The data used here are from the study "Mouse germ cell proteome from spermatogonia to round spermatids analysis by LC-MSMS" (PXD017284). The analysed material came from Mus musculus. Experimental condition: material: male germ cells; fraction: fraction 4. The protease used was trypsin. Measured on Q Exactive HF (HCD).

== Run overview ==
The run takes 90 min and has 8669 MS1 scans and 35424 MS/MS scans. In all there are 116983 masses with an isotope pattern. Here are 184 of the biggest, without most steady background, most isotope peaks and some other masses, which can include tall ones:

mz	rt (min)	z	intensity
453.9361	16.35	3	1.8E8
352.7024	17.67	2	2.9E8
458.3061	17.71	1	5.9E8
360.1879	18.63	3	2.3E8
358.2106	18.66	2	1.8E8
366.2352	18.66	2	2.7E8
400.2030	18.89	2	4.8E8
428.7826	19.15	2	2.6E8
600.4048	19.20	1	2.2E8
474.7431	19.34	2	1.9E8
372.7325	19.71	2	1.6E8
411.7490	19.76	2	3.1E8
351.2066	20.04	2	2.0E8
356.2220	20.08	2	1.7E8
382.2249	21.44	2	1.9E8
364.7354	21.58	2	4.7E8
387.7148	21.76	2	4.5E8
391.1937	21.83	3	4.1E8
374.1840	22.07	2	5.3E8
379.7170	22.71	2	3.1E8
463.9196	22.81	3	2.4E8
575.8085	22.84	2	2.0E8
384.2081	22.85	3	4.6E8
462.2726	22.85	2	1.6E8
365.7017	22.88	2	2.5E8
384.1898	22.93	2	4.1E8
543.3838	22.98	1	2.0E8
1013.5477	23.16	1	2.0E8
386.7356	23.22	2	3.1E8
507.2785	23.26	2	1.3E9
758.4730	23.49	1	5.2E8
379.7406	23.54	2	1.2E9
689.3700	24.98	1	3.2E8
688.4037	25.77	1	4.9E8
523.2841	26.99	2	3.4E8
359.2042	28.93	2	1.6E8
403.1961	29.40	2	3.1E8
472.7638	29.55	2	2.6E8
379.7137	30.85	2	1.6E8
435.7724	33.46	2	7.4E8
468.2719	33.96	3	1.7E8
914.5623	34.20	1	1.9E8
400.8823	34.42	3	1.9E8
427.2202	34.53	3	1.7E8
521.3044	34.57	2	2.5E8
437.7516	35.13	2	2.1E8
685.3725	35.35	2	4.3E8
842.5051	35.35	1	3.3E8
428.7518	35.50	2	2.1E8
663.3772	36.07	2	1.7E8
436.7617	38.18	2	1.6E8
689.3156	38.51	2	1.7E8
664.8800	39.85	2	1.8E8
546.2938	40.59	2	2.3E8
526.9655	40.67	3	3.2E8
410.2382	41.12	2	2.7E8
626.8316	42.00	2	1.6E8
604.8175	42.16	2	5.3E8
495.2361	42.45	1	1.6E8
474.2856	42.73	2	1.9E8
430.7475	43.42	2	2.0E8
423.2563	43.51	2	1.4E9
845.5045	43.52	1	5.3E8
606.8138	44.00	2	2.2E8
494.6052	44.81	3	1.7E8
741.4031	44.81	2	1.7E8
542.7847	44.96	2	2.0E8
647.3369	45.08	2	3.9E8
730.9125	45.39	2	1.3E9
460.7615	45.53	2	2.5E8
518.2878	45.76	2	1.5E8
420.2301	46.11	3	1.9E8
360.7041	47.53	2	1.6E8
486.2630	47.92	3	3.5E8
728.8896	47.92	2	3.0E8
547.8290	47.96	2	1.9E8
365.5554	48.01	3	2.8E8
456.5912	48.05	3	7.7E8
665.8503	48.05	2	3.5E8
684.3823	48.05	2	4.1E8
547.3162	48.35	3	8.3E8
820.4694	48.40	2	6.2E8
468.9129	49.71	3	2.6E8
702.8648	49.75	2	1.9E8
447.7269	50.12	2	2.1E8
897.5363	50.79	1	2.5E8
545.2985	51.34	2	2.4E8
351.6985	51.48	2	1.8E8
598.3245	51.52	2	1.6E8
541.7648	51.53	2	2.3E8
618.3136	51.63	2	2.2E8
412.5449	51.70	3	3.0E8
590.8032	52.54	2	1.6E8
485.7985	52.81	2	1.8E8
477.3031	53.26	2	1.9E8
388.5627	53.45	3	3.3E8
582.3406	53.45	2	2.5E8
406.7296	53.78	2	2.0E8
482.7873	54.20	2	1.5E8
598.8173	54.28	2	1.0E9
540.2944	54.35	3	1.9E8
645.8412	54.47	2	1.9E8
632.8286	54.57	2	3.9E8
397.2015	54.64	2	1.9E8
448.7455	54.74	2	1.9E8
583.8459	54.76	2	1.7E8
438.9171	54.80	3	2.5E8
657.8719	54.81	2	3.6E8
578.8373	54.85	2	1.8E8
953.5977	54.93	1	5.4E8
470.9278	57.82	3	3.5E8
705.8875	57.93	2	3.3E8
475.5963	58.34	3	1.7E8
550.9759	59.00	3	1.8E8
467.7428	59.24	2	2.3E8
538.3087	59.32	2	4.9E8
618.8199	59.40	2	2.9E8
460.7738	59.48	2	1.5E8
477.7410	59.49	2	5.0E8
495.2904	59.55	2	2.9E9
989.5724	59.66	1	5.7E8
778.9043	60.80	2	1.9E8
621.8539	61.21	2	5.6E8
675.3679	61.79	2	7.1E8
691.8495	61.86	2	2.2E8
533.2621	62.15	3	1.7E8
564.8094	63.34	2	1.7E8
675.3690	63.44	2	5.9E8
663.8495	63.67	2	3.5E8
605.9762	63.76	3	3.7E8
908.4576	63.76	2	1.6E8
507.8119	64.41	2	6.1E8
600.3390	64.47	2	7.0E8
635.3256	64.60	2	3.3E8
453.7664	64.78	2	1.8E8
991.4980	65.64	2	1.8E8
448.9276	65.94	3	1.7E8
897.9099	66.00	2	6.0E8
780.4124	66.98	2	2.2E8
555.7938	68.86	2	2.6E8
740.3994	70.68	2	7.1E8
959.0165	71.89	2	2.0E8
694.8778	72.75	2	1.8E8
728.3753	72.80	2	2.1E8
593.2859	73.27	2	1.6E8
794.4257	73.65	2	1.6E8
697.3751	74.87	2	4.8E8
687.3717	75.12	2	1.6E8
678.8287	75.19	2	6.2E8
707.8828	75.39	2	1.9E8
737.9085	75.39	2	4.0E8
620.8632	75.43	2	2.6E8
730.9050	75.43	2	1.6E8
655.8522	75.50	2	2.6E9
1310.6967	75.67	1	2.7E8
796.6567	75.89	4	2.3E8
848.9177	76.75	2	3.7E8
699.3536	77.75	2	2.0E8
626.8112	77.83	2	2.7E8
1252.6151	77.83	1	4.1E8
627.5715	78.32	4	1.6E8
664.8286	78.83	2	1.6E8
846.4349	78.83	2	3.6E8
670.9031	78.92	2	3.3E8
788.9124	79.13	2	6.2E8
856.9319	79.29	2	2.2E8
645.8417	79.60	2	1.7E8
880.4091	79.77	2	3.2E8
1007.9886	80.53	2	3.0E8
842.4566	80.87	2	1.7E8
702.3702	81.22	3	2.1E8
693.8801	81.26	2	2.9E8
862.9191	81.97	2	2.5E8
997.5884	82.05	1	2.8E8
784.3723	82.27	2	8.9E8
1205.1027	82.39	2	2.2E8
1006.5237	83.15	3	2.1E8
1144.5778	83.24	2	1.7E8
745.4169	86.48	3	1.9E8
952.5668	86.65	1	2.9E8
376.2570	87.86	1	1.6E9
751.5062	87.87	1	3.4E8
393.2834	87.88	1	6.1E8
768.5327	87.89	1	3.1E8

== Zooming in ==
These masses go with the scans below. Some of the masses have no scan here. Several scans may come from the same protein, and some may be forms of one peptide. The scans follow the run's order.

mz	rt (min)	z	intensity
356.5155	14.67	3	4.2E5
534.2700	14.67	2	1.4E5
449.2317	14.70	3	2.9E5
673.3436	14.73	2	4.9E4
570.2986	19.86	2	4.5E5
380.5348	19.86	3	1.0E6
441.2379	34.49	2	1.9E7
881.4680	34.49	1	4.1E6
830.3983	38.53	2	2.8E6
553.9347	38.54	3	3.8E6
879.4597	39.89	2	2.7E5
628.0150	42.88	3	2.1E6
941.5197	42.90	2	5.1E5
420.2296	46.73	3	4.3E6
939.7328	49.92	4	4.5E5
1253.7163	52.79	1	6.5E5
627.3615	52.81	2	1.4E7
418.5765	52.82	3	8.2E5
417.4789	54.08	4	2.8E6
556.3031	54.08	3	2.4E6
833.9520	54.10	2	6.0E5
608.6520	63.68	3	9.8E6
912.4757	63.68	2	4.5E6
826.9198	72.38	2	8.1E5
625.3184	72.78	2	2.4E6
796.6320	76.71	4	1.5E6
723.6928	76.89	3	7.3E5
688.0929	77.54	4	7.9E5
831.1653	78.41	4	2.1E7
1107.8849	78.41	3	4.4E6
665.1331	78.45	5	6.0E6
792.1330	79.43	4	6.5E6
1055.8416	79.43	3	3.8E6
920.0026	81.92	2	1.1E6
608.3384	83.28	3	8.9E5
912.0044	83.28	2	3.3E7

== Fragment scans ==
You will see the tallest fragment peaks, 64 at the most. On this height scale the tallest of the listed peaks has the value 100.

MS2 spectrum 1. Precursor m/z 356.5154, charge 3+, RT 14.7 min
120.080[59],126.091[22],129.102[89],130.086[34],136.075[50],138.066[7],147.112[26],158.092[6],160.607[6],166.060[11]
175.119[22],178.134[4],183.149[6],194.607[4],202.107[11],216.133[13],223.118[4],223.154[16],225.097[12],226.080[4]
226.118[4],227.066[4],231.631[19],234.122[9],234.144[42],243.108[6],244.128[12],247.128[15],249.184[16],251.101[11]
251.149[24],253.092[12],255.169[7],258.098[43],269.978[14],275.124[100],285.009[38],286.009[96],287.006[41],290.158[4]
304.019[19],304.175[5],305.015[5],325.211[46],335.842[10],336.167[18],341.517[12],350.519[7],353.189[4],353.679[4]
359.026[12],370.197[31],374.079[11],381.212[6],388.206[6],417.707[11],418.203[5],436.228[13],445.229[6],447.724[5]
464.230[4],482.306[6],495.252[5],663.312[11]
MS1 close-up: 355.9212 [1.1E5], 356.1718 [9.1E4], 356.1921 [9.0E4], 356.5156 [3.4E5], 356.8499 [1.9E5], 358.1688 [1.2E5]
Best match: HHLGQNFSK 99%
Source protein: Bifunctional glutamate/proline--tRNA ligase (Eprs1, Q8CGC7)
Annotated peaks: y1 = 147.112, y2 = 234.144, y3 = 381.212, y4 = 495.252, b2 = 275.124, b2++ = 138.066, b3 = 388.206, b3++ = 194.607, b4 = 445.229, b4++ = 223.118, b7++ = 417.707, y1-H2O = 129.102, y1-NH3 = 130.086, y2-H2O = 216.133, y6-NH3 = 663.312, b3-H2O = 370.197, a2 = 247.128, int(HLGQ) = 436.228, F immonium = 120.080

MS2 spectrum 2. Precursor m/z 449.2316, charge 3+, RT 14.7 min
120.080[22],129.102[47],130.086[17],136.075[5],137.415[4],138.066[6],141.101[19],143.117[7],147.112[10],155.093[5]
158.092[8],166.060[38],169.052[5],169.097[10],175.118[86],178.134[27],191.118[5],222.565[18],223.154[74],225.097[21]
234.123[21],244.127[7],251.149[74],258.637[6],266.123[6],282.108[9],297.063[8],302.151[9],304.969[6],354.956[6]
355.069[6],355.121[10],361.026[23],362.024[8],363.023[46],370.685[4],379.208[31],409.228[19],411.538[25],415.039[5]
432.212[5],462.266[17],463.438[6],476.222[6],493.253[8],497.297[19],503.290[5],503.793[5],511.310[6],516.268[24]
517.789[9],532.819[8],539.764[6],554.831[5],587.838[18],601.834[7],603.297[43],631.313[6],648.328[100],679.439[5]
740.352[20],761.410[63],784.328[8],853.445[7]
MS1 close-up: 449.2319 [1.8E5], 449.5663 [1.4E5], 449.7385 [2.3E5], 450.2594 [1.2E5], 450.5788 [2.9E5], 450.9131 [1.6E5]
Best match: IHQNIHSHGFR 99%
Source protein: Palmitoyltransferase ZDHHC4 (Zdhhc4, Q9D6H5)
Annotated peaks: y1 = 175.118, y4 = 516.268, y4++ = 258.637, y5 = 603.297, y5++ = 302.151, y6 = 740.352, y6++ = 370.685, y7 = 853.445, y10+++ = 411.538, b2 = 251.149, b3 = 379.208, b4 = 493.253, y1-NH3 = 158.092, y9-NH3++ = 539.764, b4-NH3 = 476.222, a2 = 223.154, F immonium = 120.080

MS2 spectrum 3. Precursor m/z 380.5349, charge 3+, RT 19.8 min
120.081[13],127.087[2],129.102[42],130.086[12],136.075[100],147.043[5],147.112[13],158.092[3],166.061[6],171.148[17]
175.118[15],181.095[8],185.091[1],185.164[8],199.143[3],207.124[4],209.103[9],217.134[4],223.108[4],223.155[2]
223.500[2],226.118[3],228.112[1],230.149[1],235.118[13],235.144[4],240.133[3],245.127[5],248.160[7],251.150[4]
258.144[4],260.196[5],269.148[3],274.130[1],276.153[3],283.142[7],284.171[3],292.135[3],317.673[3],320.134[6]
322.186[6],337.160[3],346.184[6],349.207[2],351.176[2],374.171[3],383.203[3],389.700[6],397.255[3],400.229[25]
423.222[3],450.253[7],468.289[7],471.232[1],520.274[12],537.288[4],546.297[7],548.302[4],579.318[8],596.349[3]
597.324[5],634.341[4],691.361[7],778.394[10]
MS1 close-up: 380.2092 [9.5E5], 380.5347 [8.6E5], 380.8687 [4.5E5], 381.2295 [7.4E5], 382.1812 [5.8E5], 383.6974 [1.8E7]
Best match: VVYSGPHPQR 99%
Source protein: Hyccin (Hycc1, Q6P9N1)
Annotated peaks: y1 = 175.118, y3 = 400.229, y4 = 537.288, y4++ = 269.148, y5 = 634.341, y5++ = 317.673, y6 = 691.361, y6++ = 346.184, y7 = 778.394, y7++ = 389.700, y8++ = 471.232, b2 = 199.143, y1-NH3 = 158.092, y3-NH3 = 383.203, a2 = 171.148, int(PH-CO) = 207.124, int(PQ) = 226.118, int(PH) = 235.118, Y immonium = 136.075

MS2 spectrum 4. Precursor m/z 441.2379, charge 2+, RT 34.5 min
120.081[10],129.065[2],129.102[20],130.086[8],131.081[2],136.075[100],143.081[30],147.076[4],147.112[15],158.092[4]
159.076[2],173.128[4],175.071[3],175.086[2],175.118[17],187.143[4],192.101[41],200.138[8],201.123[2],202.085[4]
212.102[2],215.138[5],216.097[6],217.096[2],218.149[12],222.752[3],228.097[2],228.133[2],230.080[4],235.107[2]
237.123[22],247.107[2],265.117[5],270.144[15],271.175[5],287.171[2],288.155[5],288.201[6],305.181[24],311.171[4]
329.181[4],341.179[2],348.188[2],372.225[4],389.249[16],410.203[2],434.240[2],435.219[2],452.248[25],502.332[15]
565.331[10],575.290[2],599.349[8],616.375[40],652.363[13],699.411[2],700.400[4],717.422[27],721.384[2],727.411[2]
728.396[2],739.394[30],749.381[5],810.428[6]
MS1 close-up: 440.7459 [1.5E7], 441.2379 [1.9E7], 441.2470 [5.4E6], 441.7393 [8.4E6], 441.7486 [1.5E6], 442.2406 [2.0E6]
Best match: AASSLFSAK 99%
Source protein: Nuclear pore complex protein Nup50 (Nup50, Q9JIH2)
Annotated peaks: y1 = 147.112, y2 = 218.149, y3 = 305.181, y4 = 452.248, y5 = 565.331, y6 = 652.363, y7 = 739.394, y8 = 810.428, b2 = 143.081, y1-H2O = 129.102, y1-NH3 = 130.086, y2-H2O = 200.138, y2-NH3 = 201.123, y3-H2O = 287.171, y3-NH3 = 288.155, y4-H2O = 434.240, y4-NH3 = 435.219, y7-H2O = 721.384, b3-H2O = 212.102, int(SLF) = 348.188, F immonium = 120.081
Likely also present: YTNLTLR/2 at m/z 440.75, with y1 = 175.118, b2 = 265.117, y2 = 288.201, y3 = 389.249, y4 = 502.332, y5 = 616.375, y6 = 717.422

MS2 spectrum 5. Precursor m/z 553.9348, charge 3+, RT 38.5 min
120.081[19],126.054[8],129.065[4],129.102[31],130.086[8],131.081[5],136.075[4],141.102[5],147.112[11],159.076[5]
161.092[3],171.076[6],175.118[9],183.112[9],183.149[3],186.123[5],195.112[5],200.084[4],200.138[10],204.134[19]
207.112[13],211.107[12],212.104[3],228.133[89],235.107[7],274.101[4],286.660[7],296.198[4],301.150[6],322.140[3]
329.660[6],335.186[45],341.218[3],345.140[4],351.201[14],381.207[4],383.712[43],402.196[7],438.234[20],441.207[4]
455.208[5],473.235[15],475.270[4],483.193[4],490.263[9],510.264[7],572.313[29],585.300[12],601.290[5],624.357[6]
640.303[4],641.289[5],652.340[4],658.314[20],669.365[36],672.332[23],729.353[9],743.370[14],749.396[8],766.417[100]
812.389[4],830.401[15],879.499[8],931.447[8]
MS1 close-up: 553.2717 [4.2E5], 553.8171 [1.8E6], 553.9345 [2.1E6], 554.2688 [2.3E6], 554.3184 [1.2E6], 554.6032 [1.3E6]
Best match: KSDAAQGATSASFSFGK 99%
Source protein: Nuclear pore complex protein Nup50 (Nup50, Q9JIH2)
Annotated peaks: y1 = 147.112, y2 = 204.134, y3 = 351.201, y4 = 438.234, y5 = 585.300, y6 = 672.332, y7 = 743.370, y9 = 931.447, b4 = 402.196, b5 = 473.235, b6 = 601.290, b6++ = 301.150, b7 = 658.314, b7++ = 329.660, b8 = 729.353, b9 = 830.401, y1-H2O = 129.102, y1-NH3 = 130.086, y2-H2O = 186.123, y4-NH3++ = 211.107, b7-H2O = 640.303, b7-NH3 = 641.289, b9-H2O = 812.389, int(SDA) = 274.101, int(SFS) = 322.140, int(SDAA) = 345.140, F immonium = 120.081
Likely also present: INIPPPSVNR/2 at m/z 553.82, with y1 = 175.118, b2 = 228.133, b3 = 341.218, y5 = 572.313, y6 = 669.365, y7 = 766.417, y8 = 879.499

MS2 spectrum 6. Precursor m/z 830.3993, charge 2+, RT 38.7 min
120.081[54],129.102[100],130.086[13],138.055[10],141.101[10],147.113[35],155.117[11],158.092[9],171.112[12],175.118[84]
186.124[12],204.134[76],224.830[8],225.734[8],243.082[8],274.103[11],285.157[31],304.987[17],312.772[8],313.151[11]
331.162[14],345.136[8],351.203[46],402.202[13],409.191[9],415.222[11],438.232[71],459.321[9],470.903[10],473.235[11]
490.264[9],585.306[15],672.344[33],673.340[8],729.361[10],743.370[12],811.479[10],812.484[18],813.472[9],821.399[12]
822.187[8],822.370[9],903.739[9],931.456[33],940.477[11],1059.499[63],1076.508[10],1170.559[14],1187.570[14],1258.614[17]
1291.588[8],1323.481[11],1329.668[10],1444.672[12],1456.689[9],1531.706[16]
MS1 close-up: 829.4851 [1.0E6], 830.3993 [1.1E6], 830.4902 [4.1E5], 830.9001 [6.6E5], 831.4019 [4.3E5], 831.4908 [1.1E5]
Same neutral mass as scan 5, at another charge and at about the same time. Recurring here: scan 5's y1, y2, y3, y4, y5, y6, y7 and y9.
Best match: KSDAAQGATSASFSFGK 99%
Source protein: Nuclear pore complex protein Nup50 (Nup50, Q9JIH2)
Annotated peaks: y1 = 147.113, y2 = 204.134, y3 = 351.203, y4 = 438.232, y5 = 585.306, y6 = 672.344, y7 = 743.370, y9 = 931.456, y11 = 1059.499, y12 = 1187.570, y13 = 1258.614, y14 = 1329.668, y15 = 1444.672, y16 = 1531.706, b3 = 331.162, b4 = 402.202, b5 = 473.235, b8 = 729.361, b15 = 1456.689, y1-H2O = 129.102, y1-NH3 = 130.086, y2-H2O = 186.124, y12-NH3 = 1170.559, b3-H2O = 313.151, b14-H2O = 1291.588, precursor-H2O++ = 821.399, int(SDA) = 274.103, F immonium = 120.081

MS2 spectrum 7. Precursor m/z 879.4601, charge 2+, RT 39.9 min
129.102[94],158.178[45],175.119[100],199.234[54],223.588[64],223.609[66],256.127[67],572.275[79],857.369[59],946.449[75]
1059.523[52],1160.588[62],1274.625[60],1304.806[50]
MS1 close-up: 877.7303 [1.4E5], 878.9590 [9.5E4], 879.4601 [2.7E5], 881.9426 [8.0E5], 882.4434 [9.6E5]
Best match: KPSAVNTLSSSLPQGDR as its M+1 isotope 90%
Source protein: Transient receptor potential cation channel subfamily M member 7 (Trpm7, Q923J1)
Annotated peaks: y1 = 175.119, y5 = 572.275, y9 = 946.449, y10 = 1059.523, y11 = 1160.588, y12 = 1274.625, int(PSA) = 256.127

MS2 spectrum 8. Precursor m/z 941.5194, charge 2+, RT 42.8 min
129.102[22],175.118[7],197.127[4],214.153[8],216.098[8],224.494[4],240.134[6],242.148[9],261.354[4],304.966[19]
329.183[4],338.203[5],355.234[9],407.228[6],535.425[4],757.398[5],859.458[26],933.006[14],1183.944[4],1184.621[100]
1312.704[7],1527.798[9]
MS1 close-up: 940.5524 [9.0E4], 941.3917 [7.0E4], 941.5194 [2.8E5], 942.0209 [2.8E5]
Best match: QLLSQKPVEPSASAIASR 90%
Source protein: Transcriptional-regulating factor 1 (Trerf1, Q8BXJ2)
Annotated peaks: y1 = 175.118, y9 = 859.458, y12 = 1184.621, y13 = 1312.704, y15 = 1527.798, b2 = 242.148, b3 = 355.234, b3-NH3 = 338.203, a2 = 214.153, precursor-NH3++ = 933.006, int(PV) = 197.127, int(SQ) = 216.098

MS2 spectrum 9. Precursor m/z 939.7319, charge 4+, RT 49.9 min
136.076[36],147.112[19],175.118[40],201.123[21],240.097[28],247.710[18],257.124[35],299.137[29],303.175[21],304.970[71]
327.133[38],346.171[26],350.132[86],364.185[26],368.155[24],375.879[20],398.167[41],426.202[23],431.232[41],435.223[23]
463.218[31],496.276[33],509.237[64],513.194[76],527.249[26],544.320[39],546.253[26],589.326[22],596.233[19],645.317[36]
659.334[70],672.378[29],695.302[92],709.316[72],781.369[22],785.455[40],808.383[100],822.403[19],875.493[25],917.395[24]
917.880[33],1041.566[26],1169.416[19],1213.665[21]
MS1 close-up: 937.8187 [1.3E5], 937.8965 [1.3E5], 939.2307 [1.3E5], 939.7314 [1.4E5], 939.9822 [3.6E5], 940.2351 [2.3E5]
Best match: ISVQEMQQQQQPQQIRPSPPQQQQQLQLQQR as its M+2 isotope 85%; another sequence or form 15%
Source protein: Transcriptional-regulating factor 1 (Trerf1, Q8BXJ2)
Annotated peaks: y1 = 175.118, y2 = 303.175, y3 = 431.232, y4 = 544.320, y5 = 672.378, y6 = 785.455, y8 = 1041.566, y20++ = 1213.665, b2 = 201.123

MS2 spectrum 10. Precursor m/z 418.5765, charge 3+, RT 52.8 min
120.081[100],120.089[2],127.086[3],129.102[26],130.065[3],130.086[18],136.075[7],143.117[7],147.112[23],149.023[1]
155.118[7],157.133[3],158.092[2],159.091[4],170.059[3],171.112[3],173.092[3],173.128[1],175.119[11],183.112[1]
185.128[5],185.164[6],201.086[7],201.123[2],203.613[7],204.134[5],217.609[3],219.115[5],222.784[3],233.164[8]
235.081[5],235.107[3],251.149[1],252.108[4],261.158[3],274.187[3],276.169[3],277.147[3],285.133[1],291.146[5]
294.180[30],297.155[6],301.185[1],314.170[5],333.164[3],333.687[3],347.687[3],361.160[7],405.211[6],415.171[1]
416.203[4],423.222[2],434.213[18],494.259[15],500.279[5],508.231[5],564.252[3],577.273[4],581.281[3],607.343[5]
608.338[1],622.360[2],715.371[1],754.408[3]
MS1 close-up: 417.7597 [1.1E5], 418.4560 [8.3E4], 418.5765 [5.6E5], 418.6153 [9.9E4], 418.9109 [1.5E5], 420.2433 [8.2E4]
Best match: AVAALLTNPEVR 90%
Source protein: Cullin-associated NEDD8-dissociated protein 2 (Cand2, Q6ZQ73)
Annotated peaks: y1 = 175.119, y2 = 274.187, y4 = 500.279, y6 = 715.371, b2 = 171.112, y1-NH3 = 158.092, a2 = 143.117
Likely also present: M[Oxidation]VNHFIAEFK/3 at m/z 417.88, with y1 = 147.112, y2 = 294.180, y3 = 423.222, y4 = 494.259, y5 = 607.343, y6 = 754.408

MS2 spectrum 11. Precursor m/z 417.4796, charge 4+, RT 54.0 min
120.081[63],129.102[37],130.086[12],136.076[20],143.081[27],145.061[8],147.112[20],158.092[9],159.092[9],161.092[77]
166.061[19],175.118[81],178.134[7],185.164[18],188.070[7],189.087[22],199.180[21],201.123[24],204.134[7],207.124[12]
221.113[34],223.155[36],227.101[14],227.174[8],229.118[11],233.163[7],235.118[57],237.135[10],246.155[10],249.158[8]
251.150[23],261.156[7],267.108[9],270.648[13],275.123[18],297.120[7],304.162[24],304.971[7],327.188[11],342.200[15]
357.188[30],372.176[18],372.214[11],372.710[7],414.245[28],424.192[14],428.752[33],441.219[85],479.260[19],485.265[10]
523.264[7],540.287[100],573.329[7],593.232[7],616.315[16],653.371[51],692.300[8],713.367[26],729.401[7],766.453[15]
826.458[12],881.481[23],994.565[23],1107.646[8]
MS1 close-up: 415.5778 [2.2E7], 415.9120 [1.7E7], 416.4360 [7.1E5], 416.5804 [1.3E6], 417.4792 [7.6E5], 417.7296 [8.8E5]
Best match: TSPHHILDILVHER 99%
Source protein: Protein ELYS (Ahctf1, Q8CJF7)
Annotated peaks: y1 = 175.118, y2 = 304.162, y3 = 441.219, y3++ = 221.113, y4 = 540.287, y4++ = 270.648, y5 = 653.371, y5++ = 327.188, y6 = 766.453, y7 = 881.481, y8 = 994.565, y9 = 1107.646, b2 = 189.087, y1-NH3 = 158.092, y3-NH3 = 424.192, y4-NH3 = 523.264, a2 = 161.092, int(IL-CO) = 199.180, int(LD-CO) = 201.123, int(PH-CO) = 207.124, int(HI-CO) = 223.155, int(IL) = 227.174, int(LD) = 229.118, int(PH) = 235.118, int(VH) = 237.135, int(HI) = 251.150, int(HE) = 267.108, int(HH) = 275.123, int(ILD) = 342.200, int(PHH) = 372.176, int(HILD) = 479.260, int(PHHILD) = 713.367

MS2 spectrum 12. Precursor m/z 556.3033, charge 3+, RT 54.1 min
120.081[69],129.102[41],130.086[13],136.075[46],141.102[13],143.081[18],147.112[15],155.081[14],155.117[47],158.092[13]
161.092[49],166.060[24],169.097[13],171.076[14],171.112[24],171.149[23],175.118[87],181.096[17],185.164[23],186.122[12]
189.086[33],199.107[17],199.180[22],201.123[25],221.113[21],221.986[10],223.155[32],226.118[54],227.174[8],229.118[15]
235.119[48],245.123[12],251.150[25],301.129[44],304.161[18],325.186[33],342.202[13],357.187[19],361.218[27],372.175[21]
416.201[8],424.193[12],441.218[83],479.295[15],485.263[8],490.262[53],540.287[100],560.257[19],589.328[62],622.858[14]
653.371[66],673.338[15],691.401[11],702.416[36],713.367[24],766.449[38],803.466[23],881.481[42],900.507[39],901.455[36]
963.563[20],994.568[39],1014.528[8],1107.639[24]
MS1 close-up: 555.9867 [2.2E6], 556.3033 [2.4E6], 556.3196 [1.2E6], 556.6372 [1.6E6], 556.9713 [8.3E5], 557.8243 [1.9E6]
Same neutral mass as scan 11, in a different charge state and at about the same time. Recurring here: that scan's y3, y3++, y4, y5, y6, y7, y8 and y9.
Best match: TSPHHILDILVHER 99%
Source protein: Protein ELYS (Ahctf1, Q8CJF7)
Annotated peaks: y1 = 175.118, y2 = 304.161, y3 = 441.218, y3++ = 221.113, y4 = 540.287, y5 = 653.371, y6 = 766.449, y7 = 881.481, y8 = 994.568, y9 = 1107.639, y10++ = 622.858, b2 = 189.086, b5 = 560.257, b6 = 673.338, b8 = 901.455, b9 = 1014.528, y1-NH3 = 158.092, y3-NH3 = 424.193, b2-H2O = 171.076, a2 = 161.092, int(ILD) = 342.202, int(PHH) = 372.175, int(PHHI) = 485.263, int(PHHILD) = 713.367

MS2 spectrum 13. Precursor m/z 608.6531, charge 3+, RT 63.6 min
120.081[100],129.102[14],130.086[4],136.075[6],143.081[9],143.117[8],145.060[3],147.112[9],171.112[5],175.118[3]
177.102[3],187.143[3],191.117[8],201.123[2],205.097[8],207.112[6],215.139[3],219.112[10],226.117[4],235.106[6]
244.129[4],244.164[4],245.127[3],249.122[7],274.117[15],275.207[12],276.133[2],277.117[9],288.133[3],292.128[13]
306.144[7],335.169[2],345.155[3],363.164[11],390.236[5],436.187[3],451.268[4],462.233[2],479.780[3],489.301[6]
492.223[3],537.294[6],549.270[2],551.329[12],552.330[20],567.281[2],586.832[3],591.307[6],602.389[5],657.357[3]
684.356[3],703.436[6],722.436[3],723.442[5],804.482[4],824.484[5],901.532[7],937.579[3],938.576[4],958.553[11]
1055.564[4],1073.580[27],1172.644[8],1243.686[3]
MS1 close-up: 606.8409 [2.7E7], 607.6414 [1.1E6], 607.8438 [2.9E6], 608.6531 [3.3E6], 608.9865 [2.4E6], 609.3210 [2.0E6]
Best match: AAFGSFAVN[Deamidated]GPTTLVDKK 99%
Source protein: Nuclear pore complex protein Nup50 (Nup50, Q9JIH2)
Annotated peaks: y1 = 147.112, y2 = 275.207, y3 = 390.236, y4 = 489.301, y5 = 602.389, y6 = 703.436, y7 = 804.482, y8 = 901.532, y8++ = 451.268, y9 = 958.553, y9++ = 479.780, y10 = 1073.580, y10++ = 537.294, y11 = 1172.644, y11++ = 586.832, y12 = 1243.686, b2 = 143.081, y1-H2O = 129.102, y1-NH3 = 130.086, y10-H2O = 1055.564, int(AV-CO) = 143.117, int(GS) = 145.060, int(AV) = 171.112, int(FG-CO) = 177.102, int(TL-CO) = 187.143, int(AF-CO) = 191.117, int(FG) = 205.097, int(SF-CO) = 207.112, int(TL) = 215.139, int(AF) = 219.112, int(SF) = 235.106, int(DK) = 244.129, int(FGS-H2O) = 274.117, int(AFG) = 276.133, int(SFA-H2O) = 288.133, int(FGS) = 292.128, int(SFA) = 306.144, int(AFGS) = 363.164, F immonium = 120.081

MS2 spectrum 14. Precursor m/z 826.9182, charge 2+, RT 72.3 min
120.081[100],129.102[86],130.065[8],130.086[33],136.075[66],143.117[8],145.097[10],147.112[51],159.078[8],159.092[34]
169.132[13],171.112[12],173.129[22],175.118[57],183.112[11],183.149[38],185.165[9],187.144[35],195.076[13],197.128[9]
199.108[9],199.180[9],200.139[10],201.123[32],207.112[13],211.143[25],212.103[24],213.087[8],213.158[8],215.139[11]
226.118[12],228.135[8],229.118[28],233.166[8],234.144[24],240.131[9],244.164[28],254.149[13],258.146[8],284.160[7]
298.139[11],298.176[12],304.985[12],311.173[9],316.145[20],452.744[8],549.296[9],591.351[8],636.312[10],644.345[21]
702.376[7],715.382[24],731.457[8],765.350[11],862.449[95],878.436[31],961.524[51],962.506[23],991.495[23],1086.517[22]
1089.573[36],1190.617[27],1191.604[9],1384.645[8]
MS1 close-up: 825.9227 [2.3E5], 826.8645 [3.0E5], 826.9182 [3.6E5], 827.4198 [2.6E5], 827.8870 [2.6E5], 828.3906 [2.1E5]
Best match: LDSFTQVFANQNLR 99%
Source protein: Transcriptional-regulating factor 1 (Trerf1, Q8BXJ2)
Annotated peaks: y1 = 175.118, y5 = 644.345, y6 = 715.382, y7 = 862.449, y8 = 961.524, y9 = 1089.573, y10 = 1190.617, b2 = 229.118, b3 = 316.145, b3-H2O = 298.139, a2 = 201.123, F immonium = 120.081

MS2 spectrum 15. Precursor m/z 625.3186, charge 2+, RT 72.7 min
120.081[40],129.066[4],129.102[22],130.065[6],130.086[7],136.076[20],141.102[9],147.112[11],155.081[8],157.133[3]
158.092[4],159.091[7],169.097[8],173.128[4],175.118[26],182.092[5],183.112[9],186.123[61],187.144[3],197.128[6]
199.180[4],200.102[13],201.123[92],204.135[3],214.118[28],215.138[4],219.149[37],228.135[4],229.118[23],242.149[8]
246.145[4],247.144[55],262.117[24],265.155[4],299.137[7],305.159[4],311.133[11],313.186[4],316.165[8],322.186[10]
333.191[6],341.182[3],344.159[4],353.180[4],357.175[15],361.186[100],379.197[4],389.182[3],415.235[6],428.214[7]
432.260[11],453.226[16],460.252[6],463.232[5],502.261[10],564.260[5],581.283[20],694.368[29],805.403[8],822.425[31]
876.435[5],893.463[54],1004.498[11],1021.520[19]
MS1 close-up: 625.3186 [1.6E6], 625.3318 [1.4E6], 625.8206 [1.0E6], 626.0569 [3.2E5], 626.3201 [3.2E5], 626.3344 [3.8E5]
Best match: DLQAQLQMFR 99%
Source protein: F-box only protein 9 (Fbxo9, Q8BK06)
Annotated peaks: y1 = 175.118, y2 = 322.186, y3 = 453.226, y4 = 581.283, y5 = 694.368, y6 = 822.425, y7 = 893.463, y8 = 1021.520, b2 = 229.118, b3 = 357.175, b4 = 428.214, y1-NH3 = 158.092, y2-NH3 = 305.159, y4-NH3 = 564.260, y6-NH3 = 805.403, y7-NH3 = 876.435, y8-NH3 = 1004.498, a2 = 201.123, int(QA) = 200.102, int(LQ) = 242.149, int(LQA) = 313.186, F immonium = 120.081

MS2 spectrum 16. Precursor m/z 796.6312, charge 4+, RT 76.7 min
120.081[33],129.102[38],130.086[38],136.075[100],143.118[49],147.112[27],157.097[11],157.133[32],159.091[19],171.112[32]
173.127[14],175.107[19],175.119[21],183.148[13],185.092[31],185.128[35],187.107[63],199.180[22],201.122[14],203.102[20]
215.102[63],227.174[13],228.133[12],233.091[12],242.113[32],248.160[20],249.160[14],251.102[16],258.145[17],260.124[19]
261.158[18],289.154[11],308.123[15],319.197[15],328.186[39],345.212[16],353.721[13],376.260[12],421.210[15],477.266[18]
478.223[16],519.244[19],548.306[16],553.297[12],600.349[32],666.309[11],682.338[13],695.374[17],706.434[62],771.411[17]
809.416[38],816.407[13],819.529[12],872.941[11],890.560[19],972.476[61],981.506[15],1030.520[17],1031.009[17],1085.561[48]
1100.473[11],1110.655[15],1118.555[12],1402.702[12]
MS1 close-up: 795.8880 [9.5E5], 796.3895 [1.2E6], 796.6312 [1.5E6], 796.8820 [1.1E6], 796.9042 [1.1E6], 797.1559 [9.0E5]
Best match: IATTSGLYGTNLM[Oxidation]EHTEIDHWLEFSATK as its M+2 isotope 90%
Source protein: Bifunctional glutamate/proline--tRNA ligase (Eprs1, Q8CGC7)
Annotated peaks: y1 = 147.112, y2 = 248.160, y3 = 319.197, y5 = 553.297, y6 = 682.338, y8 = 981.506, y9 = 1118.555, b2 = 185.128, y1-H2O = 129.102, y1-NH3 = 130.086, a2 = 157.133, int(SAT-H2O) = 242.113, int(SGL) = 258.145, int(SAT) = 260.124, int(SGLY) = 421.210, F immonium = 120.081, Y immonium = 136.075, W immonium = 159.091

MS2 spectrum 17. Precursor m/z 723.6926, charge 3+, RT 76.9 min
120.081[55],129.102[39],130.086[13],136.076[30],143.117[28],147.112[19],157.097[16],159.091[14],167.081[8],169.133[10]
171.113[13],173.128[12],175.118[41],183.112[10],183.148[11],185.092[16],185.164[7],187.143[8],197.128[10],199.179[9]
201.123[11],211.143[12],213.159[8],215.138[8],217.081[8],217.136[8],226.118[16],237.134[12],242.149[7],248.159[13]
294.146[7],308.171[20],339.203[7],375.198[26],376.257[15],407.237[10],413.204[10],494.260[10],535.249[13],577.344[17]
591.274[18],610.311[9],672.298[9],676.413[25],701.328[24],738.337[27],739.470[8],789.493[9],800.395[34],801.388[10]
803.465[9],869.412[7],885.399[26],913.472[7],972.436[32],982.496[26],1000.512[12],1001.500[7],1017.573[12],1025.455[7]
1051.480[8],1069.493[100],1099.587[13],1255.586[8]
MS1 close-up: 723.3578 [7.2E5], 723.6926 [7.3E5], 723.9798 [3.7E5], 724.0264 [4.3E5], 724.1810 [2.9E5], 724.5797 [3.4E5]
Best match: not identified

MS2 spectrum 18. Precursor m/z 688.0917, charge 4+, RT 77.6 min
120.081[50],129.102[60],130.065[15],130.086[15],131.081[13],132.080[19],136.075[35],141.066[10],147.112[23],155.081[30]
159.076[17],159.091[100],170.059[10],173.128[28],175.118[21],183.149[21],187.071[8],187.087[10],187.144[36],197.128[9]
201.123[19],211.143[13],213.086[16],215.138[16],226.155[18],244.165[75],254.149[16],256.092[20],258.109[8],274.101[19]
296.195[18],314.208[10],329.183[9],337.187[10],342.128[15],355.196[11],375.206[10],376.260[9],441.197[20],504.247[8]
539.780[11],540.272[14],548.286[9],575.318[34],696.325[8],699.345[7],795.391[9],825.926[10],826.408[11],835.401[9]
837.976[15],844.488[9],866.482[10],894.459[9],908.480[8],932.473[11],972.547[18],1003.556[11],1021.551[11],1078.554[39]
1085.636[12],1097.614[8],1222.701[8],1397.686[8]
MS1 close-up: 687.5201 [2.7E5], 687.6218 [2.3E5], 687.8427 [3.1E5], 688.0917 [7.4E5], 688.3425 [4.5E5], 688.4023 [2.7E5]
Best match: TLGTPDEVVWPGVTSMPDYKPSFPK as its M+1 isotope 90%
Source protein: Cyclin-dependent kinase 2 (Cdk2, P97377)
Annotated peaks: y1 = 147.112, y2 = 244.165, y5 = 575.318, y7 = 866.482, y9 = 1078.554, y9++ = 539.780, y12 = 1397.686, y12++ = 699.345, y15++ = 825.926, y22+++ = 826.408, b2 = 215.138, y1-H2O = 129.102, y1-NH3 = 130.086, y2-H2O = 226.155, b2-H2O = 197.128, b3-H2O = 254.149, b4-H2O = 355.196, b7-H2O = 696.325, b8-H2O = 795.391, b9-H2O = 894.459, a2 = 187.144, int(GT-CO) = 131.081, int(GT-H2O) = 141.066, int(PG) = 155.081, int(GT) = 159.076, int(VT-CO) = 173.128, int(VT) = 201.123, int(PD) = 213.086, int(PDE) = 342.128, int(PDEV) = 441.197, int(PDYK) = 504.247, F immonium = 120.081, Y immonium = 136.075, W immonium = 159.091

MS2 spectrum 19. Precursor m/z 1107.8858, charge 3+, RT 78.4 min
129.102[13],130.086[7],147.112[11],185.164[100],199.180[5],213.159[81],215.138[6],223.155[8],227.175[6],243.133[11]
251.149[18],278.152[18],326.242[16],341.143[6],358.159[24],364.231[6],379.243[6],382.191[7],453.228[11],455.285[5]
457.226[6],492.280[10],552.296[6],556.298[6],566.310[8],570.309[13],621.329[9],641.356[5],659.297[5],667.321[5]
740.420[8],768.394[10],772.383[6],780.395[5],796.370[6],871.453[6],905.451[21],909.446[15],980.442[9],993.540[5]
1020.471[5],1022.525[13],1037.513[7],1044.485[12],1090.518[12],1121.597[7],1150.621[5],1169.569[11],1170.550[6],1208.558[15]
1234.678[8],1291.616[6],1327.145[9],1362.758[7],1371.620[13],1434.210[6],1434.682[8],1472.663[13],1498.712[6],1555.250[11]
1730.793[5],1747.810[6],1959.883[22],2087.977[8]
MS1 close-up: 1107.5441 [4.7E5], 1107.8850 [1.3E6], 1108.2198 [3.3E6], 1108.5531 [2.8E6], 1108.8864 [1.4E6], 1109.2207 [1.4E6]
Best match: VILEDVAMLHIKPDQFTYTSDHFETIMK 99%
Source protein: Bifunctional glutamate/proline--tRNA ligase (Eprs1, Q8CGC7)
Annotated peaks: y1 = 147.112, y2 = 278.152, y4 = 492.280, y5 = 621.329, y6 = 768.394, y7 = 905.451, y7++ = 453.228, y8 = 1020.471, y10 = 1208.558, y11 = 1371.620, y12 = 1472.663, y14 = 1747.810, y16 = 1959.883, y16++ = 980.442, y17 = 2087.977, y17++ = 1044.485, y19++ = 1169.569, y21++ = 1291.616, y22++ = 1327.145, y24++ = 1434.210, y25++ = 1498.712, y26++ = 1555.250, b2 = 213.159, b3 = 326.242, b4 = 455.285, b5 = 570.309, b7 = 740.420, b8 = 871.453, b10 = 1121.597, b11 = 1234.678, b12 = 1362.758, y1-H2O = 129.102, y1-NH3 = 130.086, y14-NH3 = 1730.793, b5-H2O = 552.296, a2 = 185.164, int(IL-CO) = 199.180, int(TI) = 215.138, int(LH-CO) = 223.155, int(IL) = 227.175, int(LE) = 243.133, int(LH) = 251.149, int(PDQ) = 341.143, int(LED) = 358.159, int(LHI) = 364.231, int(HIK) = 379.243, int(MLH) = 382.191, int(LEDV) = 457.226

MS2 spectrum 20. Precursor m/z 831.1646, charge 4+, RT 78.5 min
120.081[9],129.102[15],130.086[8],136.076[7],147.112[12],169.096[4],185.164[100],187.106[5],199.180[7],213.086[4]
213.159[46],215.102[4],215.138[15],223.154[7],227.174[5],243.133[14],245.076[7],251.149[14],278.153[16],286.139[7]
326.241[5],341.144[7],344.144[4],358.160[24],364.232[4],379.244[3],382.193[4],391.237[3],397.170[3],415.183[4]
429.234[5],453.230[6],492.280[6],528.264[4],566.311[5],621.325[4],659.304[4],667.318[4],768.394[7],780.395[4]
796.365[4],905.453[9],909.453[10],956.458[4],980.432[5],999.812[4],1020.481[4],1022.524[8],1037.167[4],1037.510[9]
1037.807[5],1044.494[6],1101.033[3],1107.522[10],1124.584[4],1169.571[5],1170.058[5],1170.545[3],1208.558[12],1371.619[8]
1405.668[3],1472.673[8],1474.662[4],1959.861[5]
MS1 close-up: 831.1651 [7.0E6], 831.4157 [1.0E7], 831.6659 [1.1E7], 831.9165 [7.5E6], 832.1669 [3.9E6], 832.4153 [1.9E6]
Same neutral mass as scan 19, in a different charge state and at about the same time. Recurring here: that scan's y8, y10, y11, y12, y16, y16++, y17++ and y19++.
Best match: VILEDVAMLHIKPDQFTYTSDHFETIMK 99%
Source protein: Bifunctional glutamate/proline--tRNA ligase (Eprs1, Q8CGC7)
Annotated peaks: y1 = 147.112, y2 = 278.153, y3 = 391.237, y4 = 492.280, y5 = 621.325, y6 = 768.394, y7 = 905.453, y7++ = 453.230, y8 = 1020.481, y9 = 1107.522, y10 = 1208.558, y11 = 1371.619, y12 = 1472.673, y16 = 1959.861, y16++ = 980.432, y17++ = 1044.494, y18++ = 1101.033, y19++ = 1169.571, y24+++ = 956.458, y26+++ = 1037.167, b2 = 213.159, b3 = 326.241, y1-H2O = 129.102, y1-NH3 = 130.086, a2 = 185.164, int(DV-CO) = 187.106, int(IL-CO) = 199.180, int(PD) = 213.086, int(DV) = 215.102, int(TI) = 215.138, int(LH-CO) = 223.154, int(IL) = 227.174, int(LE) = 243.133, int(ED) = 245.076, int(LH) = 251.149, int(DVA) = 286.139, int(PDQ) = 341.144, int(EDV) = 344.144, int(LED) = 358.160, int(LHI) = 364.232, int(HIK) = 379.244, int(MLH) = 382.193, int(EDVA) = 415.183, F immonium = 120.081, Y immonium = 136.076, y26+++ isotope = 1037.510

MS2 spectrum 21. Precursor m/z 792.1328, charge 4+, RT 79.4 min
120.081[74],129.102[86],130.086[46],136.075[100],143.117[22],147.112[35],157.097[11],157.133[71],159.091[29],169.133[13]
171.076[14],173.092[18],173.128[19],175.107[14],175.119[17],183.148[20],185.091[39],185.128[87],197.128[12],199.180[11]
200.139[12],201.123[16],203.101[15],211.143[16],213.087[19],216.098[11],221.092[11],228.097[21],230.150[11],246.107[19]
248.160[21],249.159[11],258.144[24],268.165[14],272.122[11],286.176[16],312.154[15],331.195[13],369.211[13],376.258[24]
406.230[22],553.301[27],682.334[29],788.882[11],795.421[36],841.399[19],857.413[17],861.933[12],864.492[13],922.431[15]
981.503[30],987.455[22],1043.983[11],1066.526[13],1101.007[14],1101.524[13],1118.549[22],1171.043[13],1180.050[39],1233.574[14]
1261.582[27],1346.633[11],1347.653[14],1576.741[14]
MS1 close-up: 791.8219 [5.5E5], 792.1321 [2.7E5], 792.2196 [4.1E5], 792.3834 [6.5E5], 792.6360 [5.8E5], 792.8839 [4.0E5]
Best match: IATTSGLYGTNLMEHTEIDHWLEFSATK 99%
Source protein: Bifunctional glutamate/proline--tRNA ligase (Eprs1, Q8CGC7)
Annotated peaks: y1 = 147.112, y2 = 248.160, y4 = 406.230, y5 = 553.301, y6 = 682.334, y7 = 795.421, y8 = 981.503, y9 = 1118.549, y10 = 1233.574, y13 = 1576.741, y13++ = 788.882, y14++ = 857.413, y16++ = 987.455, y17++ = 1043.983, y18++ = 1101.007, y20++ = 1180.050, y21++ = 1261.582, y21+++ = 841.399, y23++ = 1346.633, b2 = 185.128, b3 = 286.176, y1-H2O = 129.102, y1-NH3 = 130.086, y2-H2O = 230.150, y9-NH3 = 1101.524, y20-H2O++ = 1171.043, b3-H2O = 268.165, b4-H2O = 369.211, a2 = 157.133, int(AT) = 173.092, int(TT-CO) = 175.107, int(TT-H2O) = 185.091, int(TT) = 203.101, int(TN) = 216.098, int(YG) = 221.092, int(TSG-H2O) = 228.097, int(TSG) = 246.107, int(SGL) = 258.144, F immonium = 120.081, Y immonium = 136.075, W immonium = 159.091

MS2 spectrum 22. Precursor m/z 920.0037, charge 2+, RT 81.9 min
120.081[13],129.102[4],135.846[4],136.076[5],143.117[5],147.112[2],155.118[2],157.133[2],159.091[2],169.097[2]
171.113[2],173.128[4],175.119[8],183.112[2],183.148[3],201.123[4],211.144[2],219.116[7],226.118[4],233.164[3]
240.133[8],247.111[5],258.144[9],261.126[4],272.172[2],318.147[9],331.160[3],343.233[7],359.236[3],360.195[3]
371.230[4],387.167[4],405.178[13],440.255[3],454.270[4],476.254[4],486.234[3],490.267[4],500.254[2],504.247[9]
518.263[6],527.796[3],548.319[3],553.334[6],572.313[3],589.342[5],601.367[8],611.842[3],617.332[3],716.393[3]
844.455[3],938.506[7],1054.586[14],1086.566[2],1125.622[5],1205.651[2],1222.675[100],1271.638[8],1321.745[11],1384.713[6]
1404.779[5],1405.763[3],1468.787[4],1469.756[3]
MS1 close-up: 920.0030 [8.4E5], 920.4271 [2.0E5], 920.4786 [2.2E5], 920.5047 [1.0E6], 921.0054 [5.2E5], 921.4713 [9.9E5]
Best match: LSGIM[Oxidation]VPAPIQDLEALR 99%
Source protein: Ataxin-10 (Atxn10, P28658)
Annotated peaks: y1 = 175.119, y3 = 359.236, y5 = 601.367, y6 = 716.393, y7 = 844.455, y9 = 1054.586, y9++ = 527.796, y10 = 1125.622, y11 = 1222.675, y11++ = 611.842, y12 = 1321.745, y13 = 1468.787, b2 = 201.123, b3 = 258.144, b4 = 371.230, b5 = 518.263, b6 = 617.332, y11-NH3 = 1205.651, y13-CH4SO = 1404.779, b2-H2O = 183.112, b3-H2O = 240.133, b5-H2O = 500.254, b6-CH4SO = 553.334, a2 = 173.128, a4 = 343.233, a5 = 490.267, int(GI-CO) = 143.117, int(PA) = 169.097, int(GI) = 171.113, int(PI-CO) = 183.148, int(PI) = 211.144, int(M[Oxidation]V-CO) = 219.116, int(M[Oxidation]V) = 247.111, int(IM[Oxidation]) = 261.126, int(GIM[Oxidation]) = 318.147, int(IM[Oxidation]V) = 360.195, int(SGIM[Oxidation]) = 405.178

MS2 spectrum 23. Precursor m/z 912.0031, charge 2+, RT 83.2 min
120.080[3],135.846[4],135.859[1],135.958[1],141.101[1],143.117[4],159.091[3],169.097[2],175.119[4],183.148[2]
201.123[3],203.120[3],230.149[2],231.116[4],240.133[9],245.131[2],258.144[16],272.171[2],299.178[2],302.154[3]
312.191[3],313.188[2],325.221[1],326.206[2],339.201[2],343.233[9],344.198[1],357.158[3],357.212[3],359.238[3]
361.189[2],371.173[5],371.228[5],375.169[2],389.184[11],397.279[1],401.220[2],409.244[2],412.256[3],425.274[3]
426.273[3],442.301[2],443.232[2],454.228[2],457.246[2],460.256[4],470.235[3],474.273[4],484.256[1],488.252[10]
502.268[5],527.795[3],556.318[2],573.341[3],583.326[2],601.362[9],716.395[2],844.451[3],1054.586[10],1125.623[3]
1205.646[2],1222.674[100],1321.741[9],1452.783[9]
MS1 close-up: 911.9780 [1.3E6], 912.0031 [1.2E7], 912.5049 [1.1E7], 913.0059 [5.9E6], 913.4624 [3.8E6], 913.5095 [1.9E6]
Compared with scan 22, the neutral mass is about 16.00 Da lighter. Shared peaks include that scan's y3, y5, y6, y7, y9, y9++, y10 and y12. Shifted by that mass: scan 22's b5 to 502.268, y13 to 1452.783.
Best match: LSGIMVPAPIQDLEALR 99%
Source protein: Ataxin-10 (Atxn10, P28658)
Annotated peaks: y1 = 175.119, y3 = 359.238, y5 = 601.362, y6 = 716.395, y7 = 844.451, y9 = 1054.586, y9++ = 527.795, y10 = 1125.623, y12 = 1321.741, y13 = 1452.783, b2 = 201.123, b3 = 258.144, b4 = 371.228, b5 = 502.268, b3-H2O = 240.133, b5-H2O = 484.256, b6-H2O = 583.326, a3 = 230.149, a4 = 343.233, a5 = 474.273, int(PA-CO) = 141.101, int(PA) = 169.097, int(MV-CO) = 203.120, int(MV) = 231.116, int(IM) = 245.131, int(GIM) = 302.154, int(PIQ) = 339.201, int(IMV) = 344.198, int(SGIM) = 389.184, int(GIMV) = 401.220, int(PIQD) = 454.228

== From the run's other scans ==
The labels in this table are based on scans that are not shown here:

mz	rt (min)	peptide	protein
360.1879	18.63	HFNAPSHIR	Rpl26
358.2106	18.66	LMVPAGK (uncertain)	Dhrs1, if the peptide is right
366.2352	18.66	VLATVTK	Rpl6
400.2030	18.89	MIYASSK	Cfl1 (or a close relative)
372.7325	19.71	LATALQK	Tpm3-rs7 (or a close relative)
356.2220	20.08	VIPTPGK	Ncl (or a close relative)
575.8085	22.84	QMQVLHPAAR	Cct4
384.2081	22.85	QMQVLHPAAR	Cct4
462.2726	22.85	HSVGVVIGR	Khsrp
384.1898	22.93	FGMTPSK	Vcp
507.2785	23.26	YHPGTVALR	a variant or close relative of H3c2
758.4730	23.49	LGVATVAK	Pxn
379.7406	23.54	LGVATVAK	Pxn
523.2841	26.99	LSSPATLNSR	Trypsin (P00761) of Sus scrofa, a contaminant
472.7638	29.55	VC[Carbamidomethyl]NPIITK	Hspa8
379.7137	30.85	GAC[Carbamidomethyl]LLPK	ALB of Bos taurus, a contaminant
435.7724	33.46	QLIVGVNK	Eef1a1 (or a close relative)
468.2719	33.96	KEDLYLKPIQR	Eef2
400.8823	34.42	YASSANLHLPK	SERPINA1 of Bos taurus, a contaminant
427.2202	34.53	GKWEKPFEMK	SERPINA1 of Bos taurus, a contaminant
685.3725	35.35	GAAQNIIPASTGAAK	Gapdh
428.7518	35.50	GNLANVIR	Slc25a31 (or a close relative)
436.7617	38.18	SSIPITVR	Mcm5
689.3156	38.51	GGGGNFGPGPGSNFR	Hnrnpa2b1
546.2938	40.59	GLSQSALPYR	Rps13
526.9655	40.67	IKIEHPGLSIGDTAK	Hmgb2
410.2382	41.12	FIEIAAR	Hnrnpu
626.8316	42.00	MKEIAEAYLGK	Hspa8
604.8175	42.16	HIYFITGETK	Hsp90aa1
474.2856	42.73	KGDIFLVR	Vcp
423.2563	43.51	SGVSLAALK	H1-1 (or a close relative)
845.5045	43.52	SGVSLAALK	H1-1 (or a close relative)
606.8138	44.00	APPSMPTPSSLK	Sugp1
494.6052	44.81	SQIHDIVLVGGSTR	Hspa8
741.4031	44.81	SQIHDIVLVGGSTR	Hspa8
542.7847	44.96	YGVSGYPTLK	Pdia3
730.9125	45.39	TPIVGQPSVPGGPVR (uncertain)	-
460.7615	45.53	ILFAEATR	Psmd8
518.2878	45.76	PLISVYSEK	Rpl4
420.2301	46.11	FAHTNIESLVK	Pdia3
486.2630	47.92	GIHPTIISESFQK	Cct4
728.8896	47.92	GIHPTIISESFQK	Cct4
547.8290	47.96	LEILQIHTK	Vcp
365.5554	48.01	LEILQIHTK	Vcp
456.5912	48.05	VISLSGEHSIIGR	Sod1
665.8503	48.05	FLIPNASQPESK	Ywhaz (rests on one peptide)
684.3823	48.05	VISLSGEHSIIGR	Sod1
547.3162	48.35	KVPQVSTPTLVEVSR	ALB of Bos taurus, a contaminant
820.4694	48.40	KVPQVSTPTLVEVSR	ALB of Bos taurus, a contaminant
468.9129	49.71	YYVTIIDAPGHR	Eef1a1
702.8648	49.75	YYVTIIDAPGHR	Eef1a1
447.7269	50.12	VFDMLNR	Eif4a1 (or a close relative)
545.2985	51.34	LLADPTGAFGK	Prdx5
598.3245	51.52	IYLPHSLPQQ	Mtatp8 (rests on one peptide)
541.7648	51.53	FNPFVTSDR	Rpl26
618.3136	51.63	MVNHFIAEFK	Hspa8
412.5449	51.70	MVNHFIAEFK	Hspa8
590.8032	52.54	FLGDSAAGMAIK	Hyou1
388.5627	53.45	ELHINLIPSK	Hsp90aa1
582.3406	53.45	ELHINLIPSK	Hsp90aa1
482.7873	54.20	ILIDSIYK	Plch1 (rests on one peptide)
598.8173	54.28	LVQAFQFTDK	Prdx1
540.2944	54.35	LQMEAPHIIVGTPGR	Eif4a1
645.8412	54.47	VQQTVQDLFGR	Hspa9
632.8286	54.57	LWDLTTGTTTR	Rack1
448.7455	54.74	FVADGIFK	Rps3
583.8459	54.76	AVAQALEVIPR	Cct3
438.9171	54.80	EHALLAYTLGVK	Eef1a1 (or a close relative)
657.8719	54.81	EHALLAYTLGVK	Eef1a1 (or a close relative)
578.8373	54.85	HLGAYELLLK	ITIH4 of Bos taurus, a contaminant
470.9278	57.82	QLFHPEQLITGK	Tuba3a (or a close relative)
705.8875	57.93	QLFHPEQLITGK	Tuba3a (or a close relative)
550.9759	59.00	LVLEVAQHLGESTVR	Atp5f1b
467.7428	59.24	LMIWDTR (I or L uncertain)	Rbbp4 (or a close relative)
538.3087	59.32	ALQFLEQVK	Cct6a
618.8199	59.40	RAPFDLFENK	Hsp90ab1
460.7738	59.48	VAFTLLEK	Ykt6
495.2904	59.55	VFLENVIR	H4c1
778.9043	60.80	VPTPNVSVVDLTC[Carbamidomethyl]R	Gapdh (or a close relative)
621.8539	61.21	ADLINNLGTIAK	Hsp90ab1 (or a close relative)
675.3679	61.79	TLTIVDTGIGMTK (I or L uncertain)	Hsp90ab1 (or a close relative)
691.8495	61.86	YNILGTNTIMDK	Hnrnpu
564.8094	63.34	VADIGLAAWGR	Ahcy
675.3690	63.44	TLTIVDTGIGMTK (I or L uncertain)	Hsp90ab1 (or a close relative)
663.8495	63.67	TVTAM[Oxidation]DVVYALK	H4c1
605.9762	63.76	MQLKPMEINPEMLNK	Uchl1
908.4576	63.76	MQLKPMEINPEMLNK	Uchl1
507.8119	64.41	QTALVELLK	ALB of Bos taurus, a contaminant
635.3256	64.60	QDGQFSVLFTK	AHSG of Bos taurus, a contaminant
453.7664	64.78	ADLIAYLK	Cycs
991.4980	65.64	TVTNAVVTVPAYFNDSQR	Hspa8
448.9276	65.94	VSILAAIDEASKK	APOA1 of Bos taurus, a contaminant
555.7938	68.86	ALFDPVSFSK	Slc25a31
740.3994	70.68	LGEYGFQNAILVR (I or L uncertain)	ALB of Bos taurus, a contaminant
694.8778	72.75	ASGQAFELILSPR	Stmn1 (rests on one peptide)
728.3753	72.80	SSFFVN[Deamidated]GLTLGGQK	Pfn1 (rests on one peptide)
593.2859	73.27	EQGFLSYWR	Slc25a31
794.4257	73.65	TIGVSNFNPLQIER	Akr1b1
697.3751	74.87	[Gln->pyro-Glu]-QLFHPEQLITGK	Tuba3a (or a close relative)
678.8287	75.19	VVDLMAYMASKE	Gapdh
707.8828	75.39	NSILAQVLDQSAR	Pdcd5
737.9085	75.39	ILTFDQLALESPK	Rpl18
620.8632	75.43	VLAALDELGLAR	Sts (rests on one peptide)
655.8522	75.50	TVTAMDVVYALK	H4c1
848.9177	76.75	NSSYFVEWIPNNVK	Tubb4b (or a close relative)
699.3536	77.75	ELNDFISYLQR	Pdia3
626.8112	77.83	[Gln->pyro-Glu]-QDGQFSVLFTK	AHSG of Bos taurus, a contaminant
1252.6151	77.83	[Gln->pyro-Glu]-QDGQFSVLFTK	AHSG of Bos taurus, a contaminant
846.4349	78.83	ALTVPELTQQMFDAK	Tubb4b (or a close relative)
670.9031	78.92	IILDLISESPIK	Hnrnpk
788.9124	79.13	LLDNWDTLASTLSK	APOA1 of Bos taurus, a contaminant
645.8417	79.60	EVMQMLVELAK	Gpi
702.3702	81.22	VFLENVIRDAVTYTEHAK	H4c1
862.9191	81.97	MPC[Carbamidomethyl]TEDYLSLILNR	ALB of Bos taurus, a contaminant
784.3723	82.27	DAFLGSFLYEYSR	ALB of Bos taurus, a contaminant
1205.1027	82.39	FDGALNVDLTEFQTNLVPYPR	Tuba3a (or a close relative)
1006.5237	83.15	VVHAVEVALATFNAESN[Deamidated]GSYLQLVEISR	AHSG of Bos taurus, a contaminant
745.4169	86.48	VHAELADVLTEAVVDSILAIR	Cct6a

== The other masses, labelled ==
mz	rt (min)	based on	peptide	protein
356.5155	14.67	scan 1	HHLGQNFSK	Eprs1
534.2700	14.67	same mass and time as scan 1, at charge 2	HHLGQNFSK	Eprs1
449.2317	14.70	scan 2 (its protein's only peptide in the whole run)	IHQNIHSHGFR	Zdhhc4 (rests on one peptide)
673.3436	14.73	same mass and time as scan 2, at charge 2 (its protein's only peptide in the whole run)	IHQNIHSHGFR	Zdhhc4 (rests on one peptide)
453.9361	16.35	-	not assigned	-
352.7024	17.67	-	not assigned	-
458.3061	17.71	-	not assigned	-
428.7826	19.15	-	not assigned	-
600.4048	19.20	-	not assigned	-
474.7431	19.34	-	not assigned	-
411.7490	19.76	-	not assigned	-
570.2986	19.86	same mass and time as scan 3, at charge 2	VVYSGPHPQR	Hycc1
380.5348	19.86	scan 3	VVYSGPHPQR	Hycc1
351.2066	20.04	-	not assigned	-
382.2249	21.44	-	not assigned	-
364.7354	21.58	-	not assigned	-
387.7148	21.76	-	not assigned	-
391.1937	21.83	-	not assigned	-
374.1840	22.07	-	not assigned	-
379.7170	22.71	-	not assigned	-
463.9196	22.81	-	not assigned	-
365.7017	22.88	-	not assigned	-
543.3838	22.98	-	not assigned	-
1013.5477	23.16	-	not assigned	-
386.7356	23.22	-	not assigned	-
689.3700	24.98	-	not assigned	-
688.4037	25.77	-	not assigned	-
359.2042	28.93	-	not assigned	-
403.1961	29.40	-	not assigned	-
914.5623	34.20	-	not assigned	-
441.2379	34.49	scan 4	AASSLFSAK	Nup50
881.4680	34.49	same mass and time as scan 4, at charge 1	AASSLFSAK	Nup50
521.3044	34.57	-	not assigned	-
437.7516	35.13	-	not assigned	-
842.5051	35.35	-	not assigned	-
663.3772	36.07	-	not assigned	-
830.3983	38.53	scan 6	KSDAAQGATSASFSFGK	Nup50
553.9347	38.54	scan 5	KSDAAQGATSASFSFGK	Nup50
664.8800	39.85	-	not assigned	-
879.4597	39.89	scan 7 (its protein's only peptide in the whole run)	KPSAVNTLSSSLPQGDR as its M+1 isotope	Trpm7 (rests on one peptide)
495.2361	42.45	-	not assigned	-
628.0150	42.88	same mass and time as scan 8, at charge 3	QLLSQKPVEPSASAIASR	Trerf1
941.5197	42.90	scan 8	QLLSQKPVEPSASAIASR	Trerf1
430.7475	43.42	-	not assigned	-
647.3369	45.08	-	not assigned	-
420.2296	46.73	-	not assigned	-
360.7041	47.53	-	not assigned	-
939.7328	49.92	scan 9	ISVQEMQQQQQPQQIRPSPPQQQQQLQLQQR as its M+2 isotope	Trerf1
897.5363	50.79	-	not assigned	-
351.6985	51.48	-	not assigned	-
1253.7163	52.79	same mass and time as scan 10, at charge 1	AVAALLTNPEVR	Cand2
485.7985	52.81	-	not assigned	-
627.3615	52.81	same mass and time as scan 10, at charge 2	AVAALLTNPEVR	Cand2
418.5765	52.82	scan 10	AVAALLTNPEVR	Cand2
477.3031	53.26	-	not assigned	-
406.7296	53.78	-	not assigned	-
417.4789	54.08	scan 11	TSPHHILDILVHER	Ahctf1
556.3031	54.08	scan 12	TSPHHILDILVHER	Ahctf1
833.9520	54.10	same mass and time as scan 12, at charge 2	TSPHHILDILVHER	Ahctf1
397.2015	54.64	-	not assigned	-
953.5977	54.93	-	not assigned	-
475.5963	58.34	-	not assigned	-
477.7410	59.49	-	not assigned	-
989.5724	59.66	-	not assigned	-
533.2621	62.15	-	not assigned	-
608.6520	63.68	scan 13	AAFGSFAVN[Deamidated]GPTTLVDKK	Nup50
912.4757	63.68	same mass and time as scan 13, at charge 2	AAFGSFAVN[Deamidated]GPTTLVDKK	Nup50
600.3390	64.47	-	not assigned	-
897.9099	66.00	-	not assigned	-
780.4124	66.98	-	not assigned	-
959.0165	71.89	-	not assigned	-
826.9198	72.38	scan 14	LDSFTQVFANQNLR	Trerf1
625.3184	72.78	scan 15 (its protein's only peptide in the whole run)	DLQAQLQMFR	Fbxo9 (rests on one peptide)
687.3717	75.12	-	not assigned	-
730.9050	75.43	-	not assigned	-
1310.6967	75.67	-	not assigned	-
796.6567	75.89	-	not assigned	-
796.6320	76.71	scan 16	IATTSGLYGTNLM[Oxidation]EHTEIDHWLEFSATK as its M+2 isotope	Eprs1
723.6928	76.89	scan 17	not assigned	-
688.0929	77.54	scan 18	TLGTPDEVVWPGVTSMPDYKPSFPK as its M+1 isotope	Cdk2
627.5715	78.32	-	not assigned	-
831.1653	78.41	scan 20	VILEDVAMLHIKPDQFTYTSDHFETIMK	Eprs1
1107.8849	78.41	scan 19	VILEDVAMLHIKPDQFTYTSDHFETIMK	Eprs1
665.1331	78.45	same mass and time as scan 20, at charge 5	VILEDVAMLHIKPDQFTYTSDHFETIMK	Eprs1
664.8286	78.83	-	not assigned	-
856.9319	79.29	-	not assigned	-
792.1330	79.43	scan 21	IATTSGLYGTNLMEHTEIDHWLEFSATK	Eprs1
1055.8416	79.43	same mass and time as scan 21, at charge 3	IATTSGLYGTNLMEHTEIDHWLEFSATK	Eprs1
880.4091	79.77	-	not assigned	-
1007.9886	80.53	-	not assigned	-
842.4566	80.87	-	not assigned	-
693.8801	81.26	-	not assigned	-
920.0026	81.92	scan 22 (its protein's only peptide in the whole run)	LSGIM[Oxidation]VPAPIQDLEALR	Atxn10 (rests on one peptide)
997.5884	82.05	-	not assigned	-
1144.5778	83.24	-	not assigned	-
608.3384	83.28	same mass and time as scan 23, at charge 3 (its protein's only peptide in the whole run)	LSGIMVPAPIQDLEALR	Atxn10 (rests on one peptide)
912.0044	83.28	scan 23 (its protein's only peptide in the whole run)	LSGIMVPAPIQDLEALR	Atxn10 (rests on one peptide)
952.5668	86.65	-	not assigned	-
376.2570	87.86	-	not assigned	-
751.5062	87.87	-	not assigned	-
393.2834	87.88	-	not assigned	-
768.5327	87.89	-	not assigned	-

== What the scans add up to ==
- Scans 1, 16, 19, 20 and 21: 3 peptides of Bifunctional glutamate/proline--tRNA ligase (Eprs1, Q8CGC7). These scans cover residues 61-88, 251-278 and 1242-1250 of its 1512 residues.
- Scans 4, 5, 6 and 13: 3 peptides of Nuclear pore complex protein Nup50 (Nup50, Q9JIH2). These scans cover residues 110-127, 257-273 and 310-318 of its 466 residues.
- Scans 8, 9 and 14: 3 peptides of Transcriptional-regulating factor 1 (Trerf1, Q8BXJ2). These scans cover residues 143-156, 183-200 and 285-315 of its 1205 residues.